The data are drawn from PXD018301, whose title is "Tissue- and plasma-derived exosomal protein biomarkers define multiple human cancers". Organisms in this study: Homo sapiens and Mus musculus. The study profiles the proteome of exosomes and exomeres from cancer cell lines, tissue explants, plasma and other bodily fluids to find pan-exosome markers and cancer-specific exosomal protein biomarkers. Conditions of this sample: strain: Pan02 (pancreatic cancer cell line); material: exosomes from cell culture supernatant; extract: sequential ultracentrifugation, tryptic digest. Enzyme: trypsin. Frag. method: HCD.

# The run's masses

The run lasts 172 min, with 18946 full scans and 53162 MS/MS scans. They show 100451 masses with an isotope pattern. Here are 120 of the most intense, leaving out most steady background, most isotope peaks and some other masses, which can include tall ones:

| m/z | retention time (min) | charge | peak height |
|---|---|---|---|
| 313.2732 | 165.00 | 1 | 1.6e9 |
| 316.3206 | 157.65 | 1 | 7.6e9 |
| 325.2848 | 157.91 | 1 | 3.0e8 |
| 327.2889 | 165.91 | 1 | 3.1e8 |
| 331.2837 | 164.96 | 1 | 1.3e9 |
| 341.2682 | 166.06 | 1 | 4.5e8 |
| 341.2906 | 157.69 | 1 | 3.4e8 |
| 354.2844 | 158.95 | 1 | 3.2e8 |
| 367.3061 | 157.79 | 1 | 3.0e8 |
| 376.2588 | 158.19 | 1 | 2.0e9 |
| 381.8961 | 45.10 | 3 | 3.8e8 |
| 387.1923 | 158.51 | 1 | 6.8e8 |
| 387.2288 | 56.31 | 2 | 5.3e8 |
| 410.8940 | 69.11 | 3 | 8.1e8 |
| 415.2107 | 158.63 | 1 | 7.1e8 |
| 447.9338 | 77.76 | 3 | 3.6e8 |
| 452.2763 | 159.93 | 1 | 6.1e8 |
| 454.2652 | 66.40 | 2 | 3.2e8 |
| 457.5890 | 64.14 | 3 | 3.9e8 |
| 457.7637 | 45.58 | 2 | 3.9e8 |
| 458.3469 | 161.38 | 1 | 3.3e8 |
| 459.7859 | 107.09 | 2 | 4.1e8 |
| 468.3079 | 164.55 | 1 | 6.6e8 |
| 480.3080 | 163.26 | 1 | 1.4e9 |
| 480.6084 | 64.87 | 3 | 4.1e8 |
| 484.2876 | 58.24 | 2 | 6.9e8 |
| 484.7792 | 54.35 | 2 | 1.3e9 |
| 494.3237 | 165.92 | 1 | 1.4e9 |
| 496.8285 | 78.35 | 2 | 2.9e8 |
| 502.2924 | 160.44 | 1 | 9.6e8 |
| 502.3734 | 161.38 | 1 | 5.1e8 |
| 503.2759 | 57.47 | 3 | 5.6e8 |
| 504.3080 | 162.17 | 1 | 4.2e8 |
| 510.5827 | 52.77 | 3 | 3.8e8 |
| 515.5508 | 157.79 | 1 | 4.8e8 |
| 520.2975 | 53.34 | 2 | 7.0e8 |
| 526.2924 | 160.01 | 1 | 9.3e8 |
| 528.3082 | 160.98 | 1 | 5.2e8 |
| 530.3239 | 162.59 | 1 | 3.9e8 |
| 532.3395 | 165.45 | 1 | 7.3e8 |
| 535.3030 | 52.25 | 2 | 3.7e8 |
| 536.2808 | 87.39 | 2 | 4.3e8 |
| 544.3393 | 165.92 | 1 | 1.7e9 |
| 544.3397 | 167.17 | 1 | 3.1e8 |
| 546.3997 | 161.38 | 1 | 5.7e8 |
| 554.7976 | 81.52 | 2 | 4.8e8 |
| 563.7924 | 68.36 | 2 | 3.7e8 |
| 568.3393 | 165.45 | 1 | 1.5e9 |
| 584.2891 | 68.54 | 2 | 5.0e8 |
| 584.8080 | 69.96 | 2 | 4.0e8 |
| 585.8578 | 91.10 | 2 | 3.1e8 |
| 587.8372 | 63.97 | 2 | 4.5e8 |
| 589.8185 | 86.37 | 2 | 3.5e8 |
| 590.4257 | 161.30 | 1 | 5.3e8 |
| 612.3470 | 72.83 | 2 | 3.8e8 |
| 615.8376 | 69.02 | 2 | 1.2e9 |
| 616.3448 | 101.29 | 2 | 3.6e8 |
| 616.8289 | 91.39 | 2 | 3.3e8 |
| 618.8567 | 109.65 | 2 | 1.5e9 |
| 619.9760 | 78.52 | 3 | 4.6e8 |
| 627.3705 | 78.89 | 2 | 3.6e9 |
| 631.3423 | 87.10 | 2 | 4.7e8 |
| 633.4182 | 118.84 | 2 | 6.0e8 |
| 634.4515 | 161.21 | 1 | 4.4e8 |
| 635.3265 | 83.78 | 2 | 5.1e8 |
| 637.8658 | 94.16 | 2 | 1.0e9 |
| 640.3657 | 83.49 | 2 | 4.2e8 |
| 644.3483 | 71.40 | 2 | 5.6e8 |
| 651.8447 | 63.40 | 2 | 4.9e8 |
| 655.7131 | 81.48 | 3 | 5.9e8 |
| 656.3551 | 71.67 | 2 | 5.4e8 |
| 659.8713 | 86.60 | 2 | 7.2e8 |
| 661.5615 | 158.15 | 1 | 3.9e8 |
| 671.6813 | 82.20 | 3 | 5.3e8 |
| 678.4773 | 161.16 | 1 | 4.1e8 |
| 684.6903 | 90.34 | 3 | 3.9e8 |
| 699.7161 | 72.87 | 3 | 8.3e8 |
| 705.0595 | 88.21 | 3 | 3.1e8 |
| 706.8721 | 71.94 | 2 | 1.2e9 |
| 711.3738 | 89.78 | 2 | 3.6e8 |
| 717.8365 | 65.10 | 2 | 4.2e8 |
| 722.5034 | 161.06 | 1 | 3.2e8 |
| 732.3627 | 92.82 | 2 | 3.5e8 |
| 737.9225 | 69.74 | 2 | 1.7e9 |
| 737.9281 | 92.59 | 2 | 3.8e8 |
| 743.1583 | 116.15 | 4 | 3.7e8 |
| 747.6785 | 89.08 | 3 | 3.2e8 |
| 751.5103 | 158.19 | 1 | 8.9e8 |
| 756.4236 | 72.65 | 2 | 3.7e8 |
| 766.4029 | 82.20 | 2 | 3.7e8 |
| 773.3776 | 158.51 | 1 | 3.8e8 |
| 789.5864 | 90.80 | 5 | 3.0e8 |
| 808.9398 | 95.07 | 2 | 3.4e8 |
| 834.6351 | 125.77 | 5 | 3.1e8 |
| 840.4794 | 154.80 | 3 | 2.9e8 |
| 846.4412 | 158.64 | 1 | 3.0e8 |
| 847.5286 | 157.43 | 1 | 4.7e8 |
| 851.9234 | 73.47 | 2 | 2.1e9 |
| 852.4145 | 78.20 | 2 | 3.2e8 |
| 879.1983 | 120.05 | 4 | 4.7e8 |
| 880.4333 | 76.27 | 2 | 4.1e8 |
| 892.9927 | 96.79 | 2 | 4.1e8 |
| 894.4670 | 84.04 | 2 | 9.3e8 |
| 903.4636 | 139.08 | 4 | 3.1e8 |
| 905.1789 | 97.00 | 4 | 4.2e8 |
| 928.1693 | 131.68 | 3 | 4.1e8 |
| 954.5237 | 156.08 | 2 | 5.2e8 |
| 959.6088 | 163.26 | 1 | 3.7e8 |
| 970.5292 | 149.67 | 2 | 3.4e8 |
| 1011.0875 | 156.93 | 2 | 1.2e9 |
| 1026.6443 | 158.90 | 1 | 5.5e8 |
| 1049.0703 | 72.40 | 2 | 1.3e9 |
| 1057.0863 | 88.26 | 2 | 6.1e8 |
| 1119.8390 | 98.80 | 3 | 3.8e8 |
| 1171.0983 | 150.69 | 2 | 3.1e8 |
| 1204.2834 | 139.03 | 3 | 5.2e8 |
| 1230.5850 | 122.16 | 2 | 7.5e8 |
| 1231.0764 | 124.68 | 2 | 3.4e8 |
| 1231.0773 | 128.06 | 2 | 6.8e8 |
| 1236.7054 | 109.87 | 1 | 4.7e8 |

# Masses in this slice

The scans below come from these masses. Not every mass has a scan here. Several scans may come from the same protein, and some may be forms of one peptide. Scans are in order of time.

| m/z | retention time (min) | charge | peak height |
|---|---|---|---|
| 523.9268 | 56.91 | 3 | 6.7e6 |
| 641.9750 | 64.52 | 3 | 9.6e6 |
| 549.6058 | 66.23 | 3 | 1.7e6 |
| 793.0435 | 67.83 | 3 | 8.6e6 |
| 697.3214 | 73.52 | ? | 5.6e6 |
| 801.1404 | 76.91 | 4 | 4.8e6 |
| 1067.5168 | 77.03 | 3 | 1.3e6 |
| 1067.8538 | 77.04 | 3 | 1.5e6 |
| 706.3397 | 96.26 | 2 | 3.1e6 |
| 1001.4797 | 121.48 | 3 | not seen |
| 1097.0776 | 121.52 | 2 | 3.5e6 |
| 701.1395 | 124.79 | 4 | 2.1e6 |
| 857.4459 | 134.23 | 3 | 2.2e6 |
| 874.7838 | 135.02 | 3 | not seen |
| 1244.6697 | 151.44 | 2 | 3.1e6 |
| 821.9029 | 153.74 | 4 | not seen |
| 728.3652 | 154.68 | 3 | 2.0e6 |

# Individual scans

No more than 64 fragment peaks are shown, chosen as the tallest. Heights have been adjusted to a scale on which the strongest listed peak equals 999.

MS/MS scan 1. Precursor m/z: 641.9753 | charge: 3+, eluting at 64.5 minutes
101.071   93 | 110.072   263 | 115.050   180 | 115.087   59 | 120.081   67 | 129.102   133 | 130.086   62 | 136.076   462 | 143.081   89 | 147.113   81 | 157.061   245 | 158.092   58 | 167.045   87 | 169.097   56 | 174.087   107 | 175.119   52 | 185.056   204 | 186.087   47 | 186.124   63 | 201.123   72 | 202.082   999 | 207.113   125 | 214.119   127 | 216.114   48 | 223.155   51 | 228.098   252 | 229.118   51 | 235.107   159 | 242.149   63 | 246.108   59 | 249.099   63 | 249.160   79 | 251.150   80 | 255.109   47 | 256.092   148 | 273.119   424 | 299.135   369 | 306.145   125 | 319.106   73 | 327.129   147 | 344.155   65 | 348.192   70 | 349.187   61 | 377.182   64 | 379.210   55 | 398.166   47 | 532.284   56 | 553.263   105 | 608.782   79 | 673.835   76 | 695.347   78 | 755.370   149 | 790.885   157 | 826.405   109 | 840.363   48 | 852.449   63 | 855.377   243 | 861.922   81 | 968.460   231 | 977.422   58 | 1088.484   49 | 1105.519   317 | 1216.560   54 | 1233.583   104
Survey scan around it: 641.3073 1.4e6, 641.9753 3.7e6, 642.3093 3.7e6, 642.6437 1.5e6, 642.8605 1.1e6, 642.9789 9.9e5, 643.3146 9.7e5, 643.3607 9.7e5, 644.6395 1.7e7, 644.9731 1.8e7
Interpreted peaks:
| m/z | ion |
|---|---|
| 147.113 | y1 |
| 532.284 | y4 |
| 695.347 | y5 |
| 855.377 | y6 |
| 968.460 | y7 |
| 1105.519 | y8 |
| 553.263 | y8^2 |
| 1233.583 | y9 |
| 673.835 | y10^2 |
| 755.370 | y11^2 |
| 790.885 | y12^2 |
| 826.405 | y13^2 |
| 861.922 | y14^2 |
| 202.082 | b2 |
| 273.119 | b3 |
| 344.155 | b4 |
| 129.102 | y1-H2O |
| 130.086 | y1-NH3 |
| 1088.484 | y8-NH3 |
| 1216.560 | y9-NH3 |
| 608.782 | y9-NH3^2 |
| 185.056 | b2-NH3 |
| 255.109 | b3-H2O |
| 256.092 | b3-NH3 |
| 327.129 | b4-NH3 |
| 398.166 | b5-NH3 |
| 174.087 | a2 |
| 115.087 | int(AA-CO) |
| 143.081 | int(AA) |
| 158.092 | int(NA-CO) |
| 186.087 | int(NA) |
| 207.113 | int(AY-CO) |
| 214.119 | int(AAA) |
| 223.155 | int(HL-CO) |
| 235.107 | int(AY) |
| 242.149 | int(LQ) |
| 251.150 | int(HL) |
| 306.145 | int(AAY) |
| 348.192 | int(AYL) |
| 377.182 | int(AAAY) |
| 379.210 | int(LQH) |
| 101.071 | Imm-Q |
| 110.072 | Imm-H |
| 136.076 | Imm-Y |
Assignment: SNAAAYLQHLC[+57.0215]YRNDK
Probability: 0.99
From: Catenin delta-1 (Ctnnd1, P30999)

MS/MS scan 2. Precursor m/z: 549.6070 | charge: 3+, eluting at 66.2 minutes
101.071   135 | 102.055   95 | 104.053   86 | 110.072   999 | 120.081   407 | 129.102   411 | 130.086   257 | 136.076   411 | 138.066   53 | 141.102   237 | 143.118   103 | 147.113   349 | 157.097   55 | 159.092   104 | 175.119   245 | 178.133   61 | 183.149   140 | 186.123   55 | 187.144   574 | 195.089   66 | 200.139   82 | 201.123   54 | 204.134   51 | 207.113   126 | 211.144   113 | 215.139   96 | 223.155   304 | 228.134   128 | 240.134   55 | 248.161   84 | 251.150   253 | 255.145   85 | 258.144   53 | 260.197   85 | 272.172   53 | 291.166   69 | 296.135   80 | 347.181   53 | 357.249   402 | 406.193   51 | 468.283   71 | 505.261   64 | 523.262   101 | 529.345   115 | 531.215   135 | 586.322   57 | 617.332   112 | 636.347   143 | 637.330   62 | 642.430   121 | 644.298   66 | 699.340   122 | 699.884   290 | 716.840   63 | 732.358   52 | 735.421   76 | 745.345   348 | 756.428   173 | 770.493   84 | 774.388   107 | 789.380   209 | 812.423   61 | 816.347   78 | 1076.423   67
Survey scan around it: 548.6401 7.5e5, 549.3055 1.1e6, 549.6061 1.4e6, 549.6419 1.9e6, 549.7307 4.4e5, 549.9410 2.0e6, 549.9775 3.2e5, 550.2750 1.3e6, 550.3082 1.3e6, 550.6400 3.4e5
Interpreted peaks:
| m/z | ion |
|---|---|
| 147.113 | y1 |
| 260.197 | y2 |
| 357.249 | y3 |
| 617.332 | y5 |
| 732.358 | y6 |
| 789.380 | y7 |
| 716.840 | y13^2 |
| 215.139 | b2 |
| 745.345 | b7 |
| 129.102 | y1-H2O |
| 130.086 | y1-NH3 |
| 468.283 | y4-H2O |
| 187.144 | a2 |
| 102.055 | Imm-E |
| 104.053 | Imm-M |
Assignment: TLDRSGDLGDMEPLK
Probability: 0.99
From: Catenin delta-1 (Ctnnd1, P30999)

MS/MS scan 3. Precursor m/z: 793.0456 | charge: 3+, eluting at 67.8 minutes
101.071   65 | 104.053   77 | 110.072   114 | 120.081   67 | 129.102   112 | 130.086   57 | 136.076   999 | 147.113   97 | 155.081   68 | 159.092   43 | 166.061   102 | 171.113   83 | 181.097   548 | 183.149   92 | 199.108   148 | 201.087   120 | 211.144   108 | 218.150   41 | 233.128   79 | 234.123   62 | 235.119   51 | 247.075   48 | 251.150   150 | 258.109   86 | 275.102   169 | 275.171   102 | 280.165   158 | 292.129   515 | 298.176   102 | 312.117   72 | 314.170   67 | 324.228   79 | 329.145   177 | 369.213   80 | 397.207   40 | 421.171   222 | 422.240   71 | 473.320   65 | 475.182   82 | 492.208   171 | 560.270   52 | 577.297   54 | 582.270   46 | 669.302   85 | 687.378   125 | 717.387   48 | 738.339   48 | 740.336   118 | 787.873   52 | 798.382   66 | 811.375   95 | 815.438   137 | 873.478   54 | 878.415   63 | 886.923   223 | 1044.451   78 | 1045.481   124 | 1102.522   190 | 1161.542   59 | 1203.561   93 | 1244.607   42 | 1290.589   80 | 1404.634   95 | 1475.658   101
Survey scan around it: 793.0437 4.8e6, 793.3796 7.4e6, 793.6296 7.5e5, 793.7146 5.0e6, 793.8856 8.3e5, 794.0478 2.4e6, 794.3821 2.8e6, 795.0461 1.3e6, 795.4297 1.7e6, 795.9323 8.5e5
Interpreted peaks:
| m/z | ion |
|---|---|
| 147.113 | y1 |
| 218.150 | y2 |
| 275.171 | y3 |
| 422.240 | y4 |
| 582.270 | y5 |
| 669.302 | y6 |
| 740.336 | y7 |
| 811.375 | y8 |
| 1045.481 | y10 |
| 1203.561 | y12 |
| 1290.589 | y13 |
| 1404.634 | y14 |
| 1475.658 | y15 |
| 738.339 | y15^2 |
| 787.873 | y16^2 |
| 886.923 | y18^2 |
| 292.129 | b2 |
| 421.171 | b3 |
| 492.208 | b4 |
| 129.102 | y1-H2O |
| 130.086 | y1-NH3 |
| 878.415 | y18-NH3^2 |
| 275.102 | b2-NH3 |
| 475.182 | b4-NH3 |
| 155.081 | int(GP) |
| 171.113 | int(VA) |
| 181.097 | int(PT-H2O) |
| 183.149 | int(LP-CO) |
| 199.108 | int(PT) |
| 201.087 | int(EA) |
| 211.144 | int(LP) |
| 235.119 | int(PH) |
| 258.109 | int(QE) |
| 280.165 | int(PTV-H2O) |
| 298.176 | int(PTV) |
| 314.170 | int(EAL) |
| 329.145 | int(QEA) |
| 369.213 | int(PTVA) |
| 101.071 | Imm-Q |
| 110.072 | Imm-H |
| 120.081 | Imm-F |
| 136.076 | Imm-Y |
Assignment: YQEALPTVANSTGPHAASC[+57.0215]FGAK
Probability: 0.99
From: Catenin delta-1 (Ctnnd1, P30999)

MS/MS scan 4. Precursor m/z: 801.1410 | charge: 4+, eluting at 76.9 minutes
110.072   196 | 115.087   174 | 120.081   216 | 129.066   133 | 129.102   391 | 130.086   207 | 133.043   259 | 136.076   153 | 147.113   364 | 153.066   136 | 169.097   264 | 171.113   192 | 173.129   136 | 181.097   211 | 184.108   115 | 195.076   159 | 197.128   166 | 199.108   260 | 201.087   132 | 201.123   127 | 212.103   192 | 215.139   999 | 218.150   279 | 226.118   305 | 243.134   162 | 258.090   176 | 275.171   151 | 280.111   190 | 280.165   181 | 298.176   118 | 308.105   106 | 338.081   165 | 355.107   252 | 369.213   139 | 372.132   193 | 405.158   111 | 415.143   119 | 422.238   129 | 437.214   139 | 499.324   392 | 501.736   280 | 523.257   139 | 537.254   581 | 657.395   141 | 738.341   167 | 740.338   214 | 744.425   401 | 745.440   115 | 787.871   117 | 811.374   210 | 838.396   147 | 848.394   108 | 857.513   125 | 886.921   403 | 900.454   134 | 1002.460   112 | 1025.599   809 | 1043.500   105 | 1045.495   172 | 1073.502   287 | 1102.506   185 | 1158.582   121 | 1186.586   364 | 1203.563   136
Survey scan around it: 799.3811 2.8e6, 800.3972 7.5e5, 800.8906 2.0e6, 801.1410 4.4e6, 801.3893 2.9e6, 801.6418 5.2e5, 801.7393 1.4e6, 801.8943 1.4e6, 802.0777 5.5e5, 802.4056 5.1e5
Interpreted peaks:
| m/z | ion |
|---|---|
| 147.113 | y1 |
| 218.150 | y2 |
| 275.171 | y3 |
| 422.238 | y4 |
| 740.338 | y7 |
| 811.374 | y8 |
| 1045.495 | y10 |
| 1102.506 | y11 |
| 1203.563 | y12 |
| 738.341 | y15^2 |
| 787.871 | y16^2 |
| 838.396 | y17^2 |
| 886.921 | y18^2 |
| 1043.500 | y21^2 |
| 243.134 | b2 |
| 129.102 | y1-H2O |
| 130.086 | y1-NH3 |
| 201.123 | y2-NH3 |
| 1186.586 | b22-H2O^2 |
| 215.139 | a2 |
| 280.165 | int(PTV-H2O) |
| 298.176 | int(PTV) |
| 369.213 | int(PTVA) |
| 110.072 | Imm-H |
| 120.081 | Imm-F |
| 133.043 | Imm-C(cam) |
| 136.076 | Imm-Y |
Assignment: EIPQAERYQEALPTVANSTGPHAASC[+57.0215]FGAK via the M+1 peak
Probability: 0.98
From: Catenin delta-1 (Ctnnd1, P30999)

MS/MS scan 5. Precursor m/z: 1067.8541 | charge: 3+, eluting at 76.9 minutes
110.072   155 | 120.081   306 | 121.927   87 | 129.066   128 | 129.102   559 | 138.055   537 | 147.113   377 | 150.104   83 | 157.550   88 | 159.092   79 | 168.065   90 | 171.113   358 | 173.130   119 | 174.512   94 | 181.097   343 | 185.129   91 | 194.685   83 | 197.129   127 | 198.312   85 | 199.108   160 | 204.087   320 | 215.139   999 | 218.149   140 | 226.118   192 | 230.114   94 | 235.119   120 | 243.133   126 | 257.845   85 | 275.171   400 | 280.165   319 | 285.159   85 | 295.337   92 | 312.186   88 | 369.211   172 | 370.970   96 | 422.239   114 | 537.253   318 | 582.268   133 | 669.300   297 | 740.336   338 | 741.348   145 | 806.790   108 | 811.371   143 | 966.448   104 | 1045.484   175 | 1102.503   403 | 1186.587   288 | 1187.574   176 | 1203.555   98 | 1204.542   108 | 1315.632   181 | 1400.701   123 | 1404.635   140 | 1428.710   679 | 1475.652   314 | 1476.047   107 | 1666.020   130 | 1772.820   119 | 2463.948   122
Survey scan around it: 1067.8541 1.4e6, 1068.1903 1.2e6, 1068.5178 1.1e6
Interpreted peaks:
| m/z | ion |
|---|---|
| 147.113 | y1 |
| 218.149 | y2 |
| 275.171 | y3 |
| 422.239 | y4 |
| 582.268 | y5 |
| 669.300 | y6 |
| 740.336 | y7 |
| 811.371 | y8 |
| 1045.484 | y10 |
| 1102.503 | y11 |
| 1203.555 | y12 |
| 1404.635 | y14 |
| 1475.652 | y15 |
| 1772.820 | y18 |
| 243.133 | b2 |
| 1315.632 | b11 |
| 1428.710 | b12 |
| 129.102 | y1-H2O |
| 1186.587 | b22-H2O^2 |
| 215.139 | a2 |
| 312.186 | a3 |
| 129.066 | int(GA) |
| 171.113 | int(VA) |
| 181.097 | int(PT-H2O) |
| 185.129 | int(AL) |
| 199.108 | int(PT) |
| 226.118 | int(PQ) |
| 230.114 | int(AAS) |
| 235.119 | int(PH) |
| 369.211 | int(PTVA) |
| 110.072 | Imm-H |
| 120.081 | Imm-F |
Assignment: EIPQAERYQEALPTVANSTGPHAASC[+57.0215]FGAK via the M+1 peak
Probability: 0.98
From: Catenin delta-1 (Ctnnd1, P30999)

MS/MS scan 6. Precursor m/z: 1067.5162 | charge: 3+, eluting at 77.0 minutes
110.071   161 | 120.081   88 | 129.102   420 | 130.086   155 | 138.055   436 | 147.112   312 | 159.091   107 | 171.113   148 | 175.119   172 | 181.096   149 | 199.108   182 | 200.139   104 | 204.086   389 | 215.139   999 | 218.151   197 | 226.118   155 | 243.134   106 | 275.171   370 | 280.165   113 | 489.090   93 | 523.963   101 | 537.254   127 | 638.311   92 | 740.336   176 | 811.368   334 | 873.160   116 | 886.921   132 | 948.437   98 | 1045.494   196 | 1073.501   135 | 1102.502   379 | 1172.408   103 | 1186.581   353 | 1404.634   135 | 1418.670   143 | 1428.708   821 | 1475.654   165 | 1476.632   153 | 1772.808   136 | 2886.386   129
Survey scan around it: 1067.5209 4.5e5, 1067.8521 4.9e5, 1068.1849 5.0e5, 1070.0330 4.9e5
Relative to scan 3, this peptide measures about 823.41 Da heavier. Recurring here: scan 3's y2, y3, y7, y8, y10, y14, y15 and y18^2.
Interpreted peaks:
| m/z | ion |
|---|---|
| 147.112 | y1 |
| 218.151 | y2 |
| 275.171 | y3 |
| 740.336 | y7 |
| 811.368 | y8 |
| 948.437 | y9 |
| 1045.494 | y10 |
| 1102.502 | y11 |
| 1404.634 | y14 |
| 1475.654 | y15 |
| 1772.808 | y18 |
| 886.921 | y18^2 |
| 243.134 | b2 |
| 1428.708 | b12 |
| 129.102 | y1-H2O |
| 130.086 | y1-NH3 |
| 200.139 | y2-H2O |
| 1186.581 | b22-H2O^2 |
| 215.139 | a2 |
| 171.113 | int(VA) |
| 181.096 | int(PT-H2O) |
| 199.108 | int(PT) |
| 226.118 | int(PQ) |
| 110.071 | Imm-H |
| 120.081 | Imm-F |
Assignment: EIPQAERYQEALPTVANSTGPHAASC[+57.0215]FGAK
Probability: 0.90
From: Catenin delta-1 (Ctnnd1, P30999)

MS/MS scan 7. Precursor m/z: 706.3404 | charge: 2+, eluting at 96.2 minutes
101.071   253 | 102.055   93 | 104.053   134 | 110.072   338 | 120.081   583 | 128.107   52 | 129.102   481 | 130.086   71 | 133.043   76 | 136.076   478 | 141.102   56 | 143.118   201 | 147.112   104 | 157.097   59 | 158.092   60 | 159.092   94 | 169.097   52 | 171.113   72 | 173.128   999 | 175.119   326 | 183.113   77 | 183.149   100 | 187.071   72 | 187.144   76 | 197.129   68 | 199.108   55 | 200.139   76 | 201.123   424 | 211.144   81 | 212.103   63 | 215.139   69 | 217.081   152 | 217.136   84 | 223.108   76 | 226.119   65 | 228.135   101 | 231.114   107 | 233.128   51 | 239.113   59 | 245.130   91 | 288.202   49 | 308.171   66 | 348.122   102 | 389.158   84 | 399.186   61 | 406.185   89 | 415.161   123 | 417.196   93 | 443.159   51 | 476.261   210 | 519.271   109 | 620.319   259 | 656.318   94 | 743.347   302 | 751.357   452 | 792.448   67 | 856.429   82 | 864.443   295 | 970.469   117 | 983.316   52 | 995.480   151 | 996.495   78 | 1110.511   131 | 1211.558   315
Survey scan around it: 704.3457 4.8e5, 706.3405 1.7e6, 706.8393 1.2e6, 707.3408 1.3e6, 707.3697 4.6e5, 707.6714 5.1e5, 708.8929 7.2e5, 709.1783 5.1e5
Interpreted peaks:
| m/z | ion |
|---|---|
| 175.119 | y1 |
| 406.185 | y3 |
| 519.271 | y4 |
| 620.319 | y5 |
| 751.357 | y6 |
| 864.443 | y7 |
| 995.480 | y8 |
| 1110.511 | y9 |
| 1211.558 | y10 |
| 201.123 | b2 |
| 417.196 | b4 |
| 158.092 | y1-NH3 |
| 389.158 | y3-NH3 |
| 183.113 | b2-H2O |
| 399.186 | b4-H2O |
| 173.128 | a2 |
| 187.144 | int(TI-CO) |
| 197.129 | int(TI-H2O) |
| 215.139 | int(TI) |
| 217.081 | int(TD) |
| 217.136 | int(ML-CO) |
| 245.130 | int(ML) |
| 348.122 | int(TDM) |
| 104.053 | Imm-M |
| 133.043 | Imm-C(cam) |
Assignment: TVTDMLMTIC[+57.0215]AR
Probability: 0.99
From: Talin-1 (Tln1, P26039)

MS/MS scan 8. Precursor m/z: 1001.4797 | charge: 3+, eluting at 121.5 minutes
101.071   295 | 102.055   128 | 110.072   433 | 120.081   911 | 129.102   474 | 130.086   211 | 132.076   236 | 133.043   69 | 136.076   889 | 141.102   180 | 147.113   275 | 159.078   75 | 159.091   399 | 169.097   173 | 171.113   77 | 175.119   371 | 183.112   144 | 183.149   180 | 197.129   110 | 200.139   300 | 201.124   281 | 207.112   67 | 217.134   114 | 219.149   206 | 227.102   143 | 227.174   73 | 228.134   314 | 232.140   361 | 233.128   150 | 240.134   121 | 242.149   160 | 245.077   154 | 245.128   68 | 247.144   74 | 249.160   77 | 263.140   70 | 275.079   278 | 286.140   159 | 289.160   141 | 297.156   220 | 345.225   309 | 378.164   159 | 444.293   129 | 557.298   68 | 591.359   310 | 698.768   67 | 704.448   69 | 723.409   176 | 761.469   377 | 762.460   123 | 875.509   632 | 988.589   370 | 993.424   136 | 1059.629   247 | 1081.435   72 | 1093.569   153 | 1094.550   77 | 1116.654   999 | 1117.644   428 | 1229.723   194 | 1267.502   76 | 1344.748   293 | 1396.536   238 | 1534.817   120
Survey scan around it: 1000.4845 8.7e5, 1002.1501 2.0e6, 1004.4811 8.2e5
Interpreted peaks:
| m/z | ion |
|---|---|
| 175.119 | y1 |
| 232.140 | y2 |
| 345.225 | y3 |
| 444.293 | y4 |
| 591.359 | y5 |
| 704.448 | y6 |
| 761.469 | y7 |
| 875.509 | y8 |
| 988.589 | y9 |
| 1059.629 | y10 |
| 1116.654 | y11 |
| 1229.723 | y12 |
| 1344.748 | y13 |
| 275.079 | b2 |
| 1081.435 | b9 |
| 1267.502 | b11 |
| 1396.536 | b12 |
| 698.768 | b12^2 |
| 171.113 | int(IG) |
| 200.139 | int(LN-CO) |
| 219.149 | int(FV-CO) |
| 228.134 | int(LN) |
| 242.149 | int(IGA) |
| 245.077 | int(DE) |
| 247.144 | int(FV) |
| 263.140 | int(YV) |
| 286.140 | int(DIG) |
| 378.164 | int(YVD) |
| 102.055 | Imm-E |
| 120.081 | Imm-F |
| 133.043 | Imm-C(cam) |
| 136.076 | Imm-Y |
Assignment: NC[+57.0215]GSFTREEADEYVDIGALNGIFVLGR
Probability: 0.99
From: ATP-citrate synthase (Acly, Q91V92)

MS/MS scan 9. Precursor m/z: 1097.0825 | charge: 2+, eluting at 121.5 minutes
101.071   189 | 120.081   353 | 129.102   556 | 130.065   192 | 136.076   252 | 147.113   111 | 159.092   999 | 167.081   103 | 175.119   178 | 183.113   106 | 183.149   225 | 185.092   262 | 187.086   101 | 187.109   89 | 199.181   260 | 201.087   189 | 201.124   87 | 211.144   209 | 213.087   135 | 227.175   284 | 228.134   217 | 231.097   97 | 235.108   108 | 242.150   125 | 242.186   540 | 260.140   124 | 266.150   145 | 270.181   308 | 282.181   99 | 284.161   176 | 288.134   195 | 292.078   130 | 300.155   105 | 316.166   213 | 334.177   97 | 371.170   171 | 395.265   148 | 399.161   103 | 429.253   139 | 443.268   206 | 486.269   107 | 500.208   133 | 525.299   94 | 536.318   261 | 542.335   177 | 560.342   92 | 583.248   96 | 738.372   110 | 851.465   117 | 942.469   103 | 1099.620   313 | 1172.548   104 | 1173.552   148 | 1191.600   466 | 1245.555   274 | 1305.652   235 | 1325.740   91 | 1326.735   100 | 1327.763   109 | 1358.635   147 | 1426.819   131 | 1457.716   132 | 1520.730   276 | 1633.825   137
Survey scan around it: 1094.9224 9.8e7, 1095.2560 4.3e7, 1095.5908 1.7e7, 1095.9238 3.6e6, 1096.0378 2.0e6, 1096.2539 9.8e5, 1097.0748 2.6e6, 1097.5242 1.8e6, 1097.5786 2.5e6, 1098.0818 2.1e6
Interpreted peaks:
| m/z | ion |
|---|---|
| 175.119 | y1 |
| 536.318 | y4 |
| 738.372 | y6 |
| 851.465 | y7 |
| 1191.600 | y10 |
| 1305.652 | y11 |
| 1520.730 | y13 |
| 1633.825 | y14 |
| 227.175 | b2 |
| 560.342 | b5 |
| 1099.620 | b10 |
| 443.268 | b4-H2O |
| 542.335 | b5-H2O |
| 199.181 | a2 |
| 316.166 | int(FSV-H2O) |
| 334.177 | int(FSV) |
| 101.071 | Imm-Q |
| 120.081 | Imm-F |
Assignment: LIFSVISQNPNELSDFTLR
Probability: 0.99
From: SH3 domain-binding protein 4 (Sh3bp4, Q921I6)

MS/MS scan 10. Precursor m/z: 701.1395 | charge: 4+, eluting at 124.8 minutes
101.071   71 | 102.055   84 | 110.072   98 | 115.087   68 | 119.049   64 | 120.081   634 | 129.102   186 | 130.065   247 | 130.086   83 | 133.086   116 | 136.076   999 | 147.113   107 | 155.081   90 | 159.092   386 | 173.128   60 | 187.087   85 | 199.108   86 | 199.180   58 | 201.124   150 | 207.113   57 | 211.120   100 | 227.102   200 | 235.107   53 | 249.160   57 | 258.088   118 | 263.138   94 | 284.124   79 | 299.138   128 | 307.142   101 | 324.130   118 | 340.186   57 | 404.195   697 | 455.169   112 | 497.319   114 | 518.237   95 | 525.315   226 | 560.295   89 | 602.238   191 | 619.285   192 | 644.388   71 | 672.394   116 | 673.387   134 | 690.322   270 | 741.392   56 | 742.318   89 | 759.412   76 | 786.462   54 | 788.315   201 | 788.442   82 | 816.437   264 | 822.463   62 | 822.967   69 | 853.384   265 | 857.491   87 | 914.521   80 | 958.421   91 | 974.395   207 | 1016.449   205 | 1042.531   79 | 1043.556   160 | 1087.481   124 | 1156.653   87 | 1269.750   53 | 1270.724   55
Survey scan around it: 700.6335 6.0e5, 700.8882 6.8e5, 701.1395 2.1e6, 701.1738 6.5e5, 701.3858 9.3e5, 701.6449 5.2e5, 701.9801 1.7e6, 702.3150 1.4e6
Interpreted peaks:
| m/z | ion |
|---|---|
| 147.113 | y1 |
| 307.142 | y2 |
| 404.195 | y3 |
| 560.295 | y4 |
| 673.387 | y5 |
| 786.462 | y6 |
| 914.521 | y7 |
| 1043.556 | y8 |
| 1156.653 | y9 |
| 1269.750 | y10 |
| 822.463 | y14^2 |
| 525.315 | b5 |
| 672.394 | b6 |
| 759.412 | b7 |
| 816.437 | b8 |
| 1042.531 | b10 |
| 129.102 | y1-H2O |
| 130.086 | y1-NH3 |
| 211.120 | b2-NH3 |
| 741.392 | b7-H2O |
| 497.319 | a5 |
| 644.388 | a6 |
| 788.442 | a8 |
| 284.124 | int(GPE) |
| 340.186 | int(PEL) |
| 101.071 | Imm-Q |
| 102.055 | Imm-E |
| 120.081 | Imm-F |
| 822.967 | y14^2 isotope |
Assignment: ARPSLFSGPELSTSVLLEQILRPC[+57.0215]K via the M+3 peak
Probability: 0.99
From: SH3 domain-binding protein 4 (Sh3bp4, Q921I6)

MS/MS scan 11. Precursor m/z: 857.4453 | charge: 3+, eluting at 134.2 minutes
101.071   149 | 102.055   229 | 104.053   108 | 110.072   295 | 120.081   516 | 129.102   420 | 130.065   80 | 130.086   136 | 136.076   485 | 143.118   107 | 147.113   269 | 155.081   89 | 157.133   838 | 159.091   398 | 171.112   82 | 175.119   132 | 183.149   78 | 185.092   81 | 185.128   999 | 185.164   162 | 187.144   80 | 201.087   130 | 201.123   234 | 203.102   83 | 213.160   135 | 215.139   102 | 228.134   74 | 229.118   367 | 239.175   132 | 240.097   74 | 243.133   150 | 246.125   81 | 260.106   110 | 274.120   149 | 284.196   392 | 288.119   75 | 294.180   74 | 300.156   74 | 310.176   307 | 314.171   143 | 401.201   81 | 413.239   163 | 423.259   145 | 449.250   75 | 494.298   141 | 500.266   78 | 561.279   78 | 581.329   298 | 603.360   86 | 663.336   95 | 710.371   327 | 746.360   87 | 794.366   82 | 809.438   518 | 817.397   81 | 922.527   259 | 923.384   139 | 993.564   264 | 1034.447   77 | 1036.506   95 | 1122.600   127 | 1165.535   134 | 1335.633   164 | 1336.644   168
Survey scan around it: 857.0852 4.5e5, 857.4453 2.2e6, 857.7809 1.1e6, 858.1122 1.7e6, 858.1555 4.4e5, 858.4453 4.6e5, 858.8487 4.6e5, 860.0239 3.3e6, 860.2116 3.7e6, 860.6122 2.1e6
Interpreted peaks:
| m/z | ion |
|---|---|
| 147.113 | y1 |
| 310.176 | y2 |
| 423.259 | y3 |
| 494.298 | y4 |
| 581.329 | y5 |
| 710.371 | y6 |
| 809.438 | y7 |
| 922.527 | y8 |
| 993.564 | y9 |
| 1122.600 | y10 |
| 185.128 | b2 |
| 284.196 | b3 |
| 413.239 | b4 |
| 1335.633 | b12 |
| 129.102 | y1-H2O |
| 130.086 | y1-NH3 |
| 157.133 | a2 |
| 185.164 | int(LV-CO) |
| 187.144 | int(TL-CO) |
| 201.087 | int(EA) |
| 201.123 | int(VE-CO) |
| 213.160 | int(LV) |
| 215.139 | int(TL) |
| 229.118 | int(VE) |
| 243.133 | int(EL) |
| 288.119 | int(ESA) |
| 314.171 | int(LEA) |
| 401.201 | int(ESAL) |
| 449.250 | int(PTLH) |
| 102.055 | Imm-E |
| 110.072 | Imm-H |
| 136.076 | Imm-Y |
| 1336.644 | b12 isotope |
Assignment: ALVEPTLHSEEELEAIVESALYK
Probability: 0.99
From: Ras and Rab interactor 3 (Rin3, P59729)

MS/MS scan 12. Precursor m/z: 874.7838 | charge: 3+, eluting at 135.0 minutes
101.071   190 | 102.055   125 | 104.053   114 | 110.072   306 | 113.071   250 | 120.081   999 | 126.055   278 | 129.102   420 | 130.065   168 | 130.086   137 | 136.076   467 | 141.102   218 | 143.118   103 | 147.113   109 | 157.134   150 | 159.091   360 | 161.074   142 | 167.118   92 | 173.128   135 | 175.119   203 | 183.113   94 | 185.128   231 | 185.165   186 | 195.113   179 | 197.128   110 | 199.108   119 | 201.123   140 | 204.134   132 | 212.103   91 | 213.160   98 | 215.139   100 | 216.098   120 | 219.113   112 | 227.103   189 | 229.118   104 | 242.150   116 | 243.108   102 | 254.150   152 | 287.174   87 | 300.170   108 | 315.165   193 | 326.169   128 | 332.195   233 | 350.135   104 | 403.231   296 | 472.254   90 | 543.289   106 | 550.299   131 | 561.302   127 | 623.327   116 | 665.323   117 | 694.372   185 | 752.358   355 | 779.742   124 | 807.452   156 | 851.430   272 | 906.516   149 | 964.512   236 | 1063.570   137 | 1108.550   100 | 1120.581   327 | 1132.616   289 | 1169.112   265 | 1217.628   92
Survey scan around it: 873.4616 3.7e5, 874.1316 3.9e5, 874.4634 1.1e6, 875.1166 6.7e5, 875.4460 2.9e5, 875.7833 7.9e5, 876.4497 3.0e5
Interpreted peaks:
| m/z | ion |
|---|---|
| 175.119 | y1 |
| 623.327 | y5 |
| 694.372 | y6 |
| 807.452 | y7 |
| 906.516 | y8 |
| 1132.616 | y10 |
| 1120.581 | y19^2 |
| 1169.112 | y20^2 |
| 779.742 | y20^3 |
| 1217.628 | y21^2 |
| 161.074 | a2 |
| 326.169 | int(PEV) |
| 101.071 | Imm-Q |
| 102.055 | Imm-E |
| 104.053 | Imm-M |
| 120.081 | Imm-F |
| 159.091 | Imm-W |
Assignment: GMPPPSNWRQPELPEVIAMLGFR
Probability: 0.90
From: Catenin delta-1 (Ctnnd1, P30999)

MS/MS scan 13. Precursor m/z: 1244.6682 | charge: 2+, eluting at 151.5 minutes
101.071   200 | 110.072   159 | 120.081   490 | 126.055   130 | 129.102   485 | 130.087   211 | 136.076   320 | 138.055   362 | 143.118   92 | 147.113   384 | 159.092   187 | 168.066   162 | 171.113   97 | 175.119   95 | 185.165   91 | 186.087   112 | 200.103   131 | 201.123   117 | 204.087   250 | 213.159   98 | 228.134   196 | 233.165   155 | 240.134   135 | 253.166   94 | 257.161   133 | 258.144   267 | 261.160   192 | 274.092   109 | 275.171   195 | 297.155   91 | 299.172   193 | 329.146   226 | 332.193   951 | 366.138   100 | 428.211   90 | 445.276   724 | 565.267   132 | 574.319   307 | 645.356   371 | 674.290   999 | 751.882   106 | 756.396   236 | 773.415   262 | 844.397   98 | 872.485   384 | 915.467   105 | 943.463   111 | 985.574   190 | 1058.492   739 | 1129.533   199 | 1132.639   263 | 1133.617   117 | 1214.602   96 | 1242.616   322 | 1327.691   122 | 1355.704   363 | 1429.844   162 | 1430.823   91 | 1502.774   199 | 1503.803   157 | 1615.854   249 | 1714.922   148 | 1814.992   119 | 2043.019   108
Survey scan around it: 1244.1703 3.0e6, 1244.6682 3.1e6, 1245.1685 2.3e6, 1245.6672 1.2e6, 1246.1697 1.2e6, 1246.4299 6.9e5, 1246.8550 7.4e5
Interpreted peaks:
| m/z | ion |
|---|---|
| 147.113 | y1 |
| 275.171 | y2 |
| 332.193 | y3 |
| 445.276 | y4 |
| 574.319 | y5 |
| 645.356 | y6 |
| 773.415 | y7 |
| 872.485 | y8 |
| 985.574 | y9 |
| 1132.639 | y10 |
| 1429.844 | y13 |
| 674.290 | b5 |
| 844.397 | b7 |
| 943.463 | b8 |
| 1058.492 | b9 |
| 1129.533 | b10 |
| 1242.616 | b11 |
| 1355.704 | b12 |
| 1502.774 | b13 |
| 751.882 | b13^2 |
| 1615.854 | b14 |
| 1714.922 | b15 |
| 129.102 | y1-H2O |
| 130.087 | y1-NH3 |
| 257.161 | y2-H2O |
| 258.144 | y2-NH3 |
| 756.396 | y7-NH3 |
| 253.166 | b2-NH3 |
| 915.467 | a8 |
| 143.118 | int(GL-CO) |
| 171.113 | int(GL) |
| 185.165 | int(LV-CO) |
| 186.087 | int(GQ) |
| 200.103 | int(QA) |
| 213.159 | int(LV) |
| 228.134 | int(VQ) |
| 233.165 | int(IF-CO) |
| 261.160 | int(IF) |
| 299.172 | int(VQA) |
| 329.146 | int(QAE) |
| 428.211 | int(VQAE) |
| 101.071 | Imm-Q |
| 120.081 | Imm-F |
Assignment: LREC[+57.0215]DGLVDALIFIVQAEIGQK via the M+1 peak
Probability: 0.99
From: Catenin delta-1 (Ctnnd1, P30999)

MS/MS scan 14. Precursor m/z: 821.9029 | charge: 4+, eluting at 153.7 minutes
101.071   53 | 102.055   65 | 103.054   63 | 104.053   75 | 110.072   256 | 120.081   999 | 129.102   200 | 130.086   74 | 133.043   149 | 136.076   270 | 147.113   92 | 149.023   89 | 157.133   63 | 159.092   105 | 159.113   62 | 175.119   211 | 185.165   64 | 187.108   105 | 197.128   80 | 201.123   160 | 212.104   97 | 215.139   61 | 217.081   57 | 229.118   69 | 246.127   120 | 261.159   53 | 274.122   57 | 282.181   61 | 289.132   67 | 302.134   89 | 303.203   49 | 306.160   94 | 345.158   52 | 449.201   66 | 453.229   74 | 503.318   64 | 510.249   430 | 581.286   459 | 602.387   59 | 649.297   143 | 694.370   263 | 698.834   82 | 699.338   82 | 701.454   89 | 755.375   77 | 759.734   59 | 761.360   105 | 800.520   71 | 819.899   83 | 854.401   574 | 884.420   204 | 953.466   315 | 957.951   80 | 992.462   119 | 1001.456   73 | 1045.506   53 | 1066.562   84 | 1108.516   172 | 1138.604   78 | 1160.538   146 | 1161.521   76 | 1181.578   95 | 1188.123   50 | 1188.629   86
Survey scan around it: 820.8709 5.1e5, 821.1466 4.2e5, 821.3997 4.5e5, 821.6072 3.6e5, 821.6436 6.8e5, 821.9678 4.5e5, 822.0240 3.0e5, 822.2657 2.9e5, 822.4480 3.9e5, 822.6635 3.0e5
Interpreted peaks:
| m/z | ion |
|---|---|
| 175.119 | y1 |
| 306.160 | y2 |
| 453.229 | y3 |
| 510.249 | y4 |
| 581.286 | y5 |
| 694.370 | y6 |
| 854.401 | y7 |
| 953.466 | y8 |
| 1066.562 | y9 |
| 1181.578 | y10 |
| 761.360 | b6 |
| 1045.506 | b9 |
| 1160.538 | b10 |
| 649.297 | b11^2 |
| 698.834 | b12^2 |
| 755.375 | b13^2 |
| 819.899 | b14^2 |
| 884.420 | b15^2 |
| 957.951 | b16^2 |
| 1108.516 | b19^2 |
| 289.132 | y2-NH3 |
| 992.462 | b17-H2O^2 |
| 159.113 | int(SV-CO) |
| 187.108 | int(SV) |
| 201.123 | int(VE-CO) |
| 229.118 | int(VE) |
| 246.127 | int(C[+57.0215]L-CO) |
| 274.122 | int(C[+57.0215]L) |
| 302.134 | int(SVD) |
| 345.158 | int(C[+57.0215]LA) |
| 449.201 | int(FSVD) |
| 102.055 | Imm-E |
| 104.053 | Imm-M |
| 110.072 | Imm-H |
| 120.081 | Imm-F |
| 133.043 | Imm-C(cam) |
| 699.338 | b12^2 isotope |
Assignment: NRVEFDNAVDHVLEEFSVDIVC[+57.0215]LAGFMR via the M+3 peak
Probability: 0.99
From: Trifunctional purine biosynthetic protein adenosine-3 (Gart, Q64737)

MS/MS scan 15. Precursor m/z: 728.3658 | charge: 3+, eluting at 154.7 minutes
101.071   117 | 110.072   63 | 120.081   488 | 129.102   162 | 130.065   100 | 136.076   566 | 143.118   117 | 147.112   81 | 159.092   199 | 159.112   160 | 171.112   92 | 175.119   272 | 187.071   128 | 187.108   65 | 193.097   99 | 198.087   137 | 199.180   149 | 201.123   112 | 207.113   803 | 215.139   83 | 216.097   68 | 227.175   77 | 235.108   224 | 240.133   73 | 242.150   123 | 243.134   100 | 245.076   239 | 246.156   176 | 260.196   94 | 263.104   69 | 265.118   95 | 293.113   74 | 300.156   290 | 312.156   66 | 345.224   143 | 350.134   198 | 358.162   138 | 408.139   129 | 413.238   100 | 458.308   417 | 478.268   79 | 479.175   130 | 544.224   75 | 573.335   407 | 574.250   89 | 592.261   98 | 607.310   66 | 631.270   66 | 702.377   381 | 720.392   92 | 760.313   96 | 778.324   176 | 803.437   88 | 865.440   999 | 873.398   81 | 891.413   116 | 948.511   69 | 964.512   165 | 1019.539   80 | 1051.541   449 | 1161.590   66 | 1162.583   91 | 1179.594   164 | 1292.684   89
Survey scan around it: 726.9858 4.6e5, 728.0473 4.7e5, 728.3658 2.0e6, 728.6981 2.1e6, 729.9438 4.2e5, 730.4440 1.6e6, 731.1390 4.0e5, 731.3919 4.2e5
Interpreted peaks: nothing assigned
Assignment: not identified

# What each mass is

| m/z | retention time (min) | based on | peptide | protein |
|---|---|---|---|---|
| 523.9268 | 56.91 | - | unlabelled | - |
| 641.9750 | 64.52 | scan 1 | SNAAAYLQHLC[+57.0215]YRNDK | Ctnnd1 |
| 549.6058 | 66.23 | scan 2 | TLDRSGDLGDMEPLK | Ctnnd1 |
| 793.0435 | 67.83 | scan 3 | YQEALPTVANSTGPHAASC[+57.0215]FGAK | Ctnnd1 |
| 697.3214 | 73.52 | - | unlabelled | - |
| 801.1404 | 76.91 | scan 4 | EIPQAERYQEALPTVANSTGPHAASC[+57.0215]FGAK via the M+1 peak | Ctnnd1 |
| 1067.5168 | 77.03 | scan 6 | EIPQAERYQEALPTVANSTGPHAASC[+57.0215]FGAK | Ctnnd1 |
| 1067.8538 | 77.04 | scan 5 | EIPQAERYQEALPTVANSTGPHAASC[+57.0215]FGAK via the M+1 peak | Ctnnd1 |
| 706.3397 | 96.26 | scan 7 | TVTDMLMTIC[+57.0215]AR | Tln1 |
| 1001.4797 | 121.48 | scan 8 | NC[+57.0215]GSFTREEADEYVDIGALNGIFVLGR | Acly |
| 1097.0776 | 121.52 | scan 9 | LIFSVISQNPNELSDFTLR | Sh3bp4 |
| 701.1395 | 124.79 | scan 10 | ARPSLFSGPELSTSVLLEQILRPC[+57.0215]K via the M+3 peak | Sh3bp4 |
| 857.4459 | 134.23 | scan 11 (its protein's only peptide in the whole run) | ALVEPTLHSEEELEAIVESALYK | Rin3 (rests on one peptide) |
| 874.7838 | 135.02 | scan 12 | GMPPPSNWRQPELPEVIAMLGFR | Ctnnd1 |
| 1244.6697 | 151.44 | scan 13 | LREC[+57.0215]DGLVDALIFIVQAEIGQK via the M+1 peak | Ctnnd1 |
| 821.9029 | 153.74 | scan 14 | NRVEFDNAVDHVLEEFSVDIVC[+57.0215]LAGFMR via the M+3 peak | Gart |
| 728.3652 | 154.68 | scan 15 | unlabelled | - |

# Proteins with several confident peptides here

- Scans 1, 2, 3, 4, 5, 6, 12 and 13: 6 peptides of Catenin delta-1 (Ctnnd1, P30999). These scans cover residues 356-378, 384-399, 548-569, 593-622 and 916-930 of its 938 residues.
- Scans 9 and 10: 2 peptides of SH3 domain-binding protein 4 (Sh3bp4, Q921I6). These scans cover residues 571-589 and 724-748 of its 962 residues.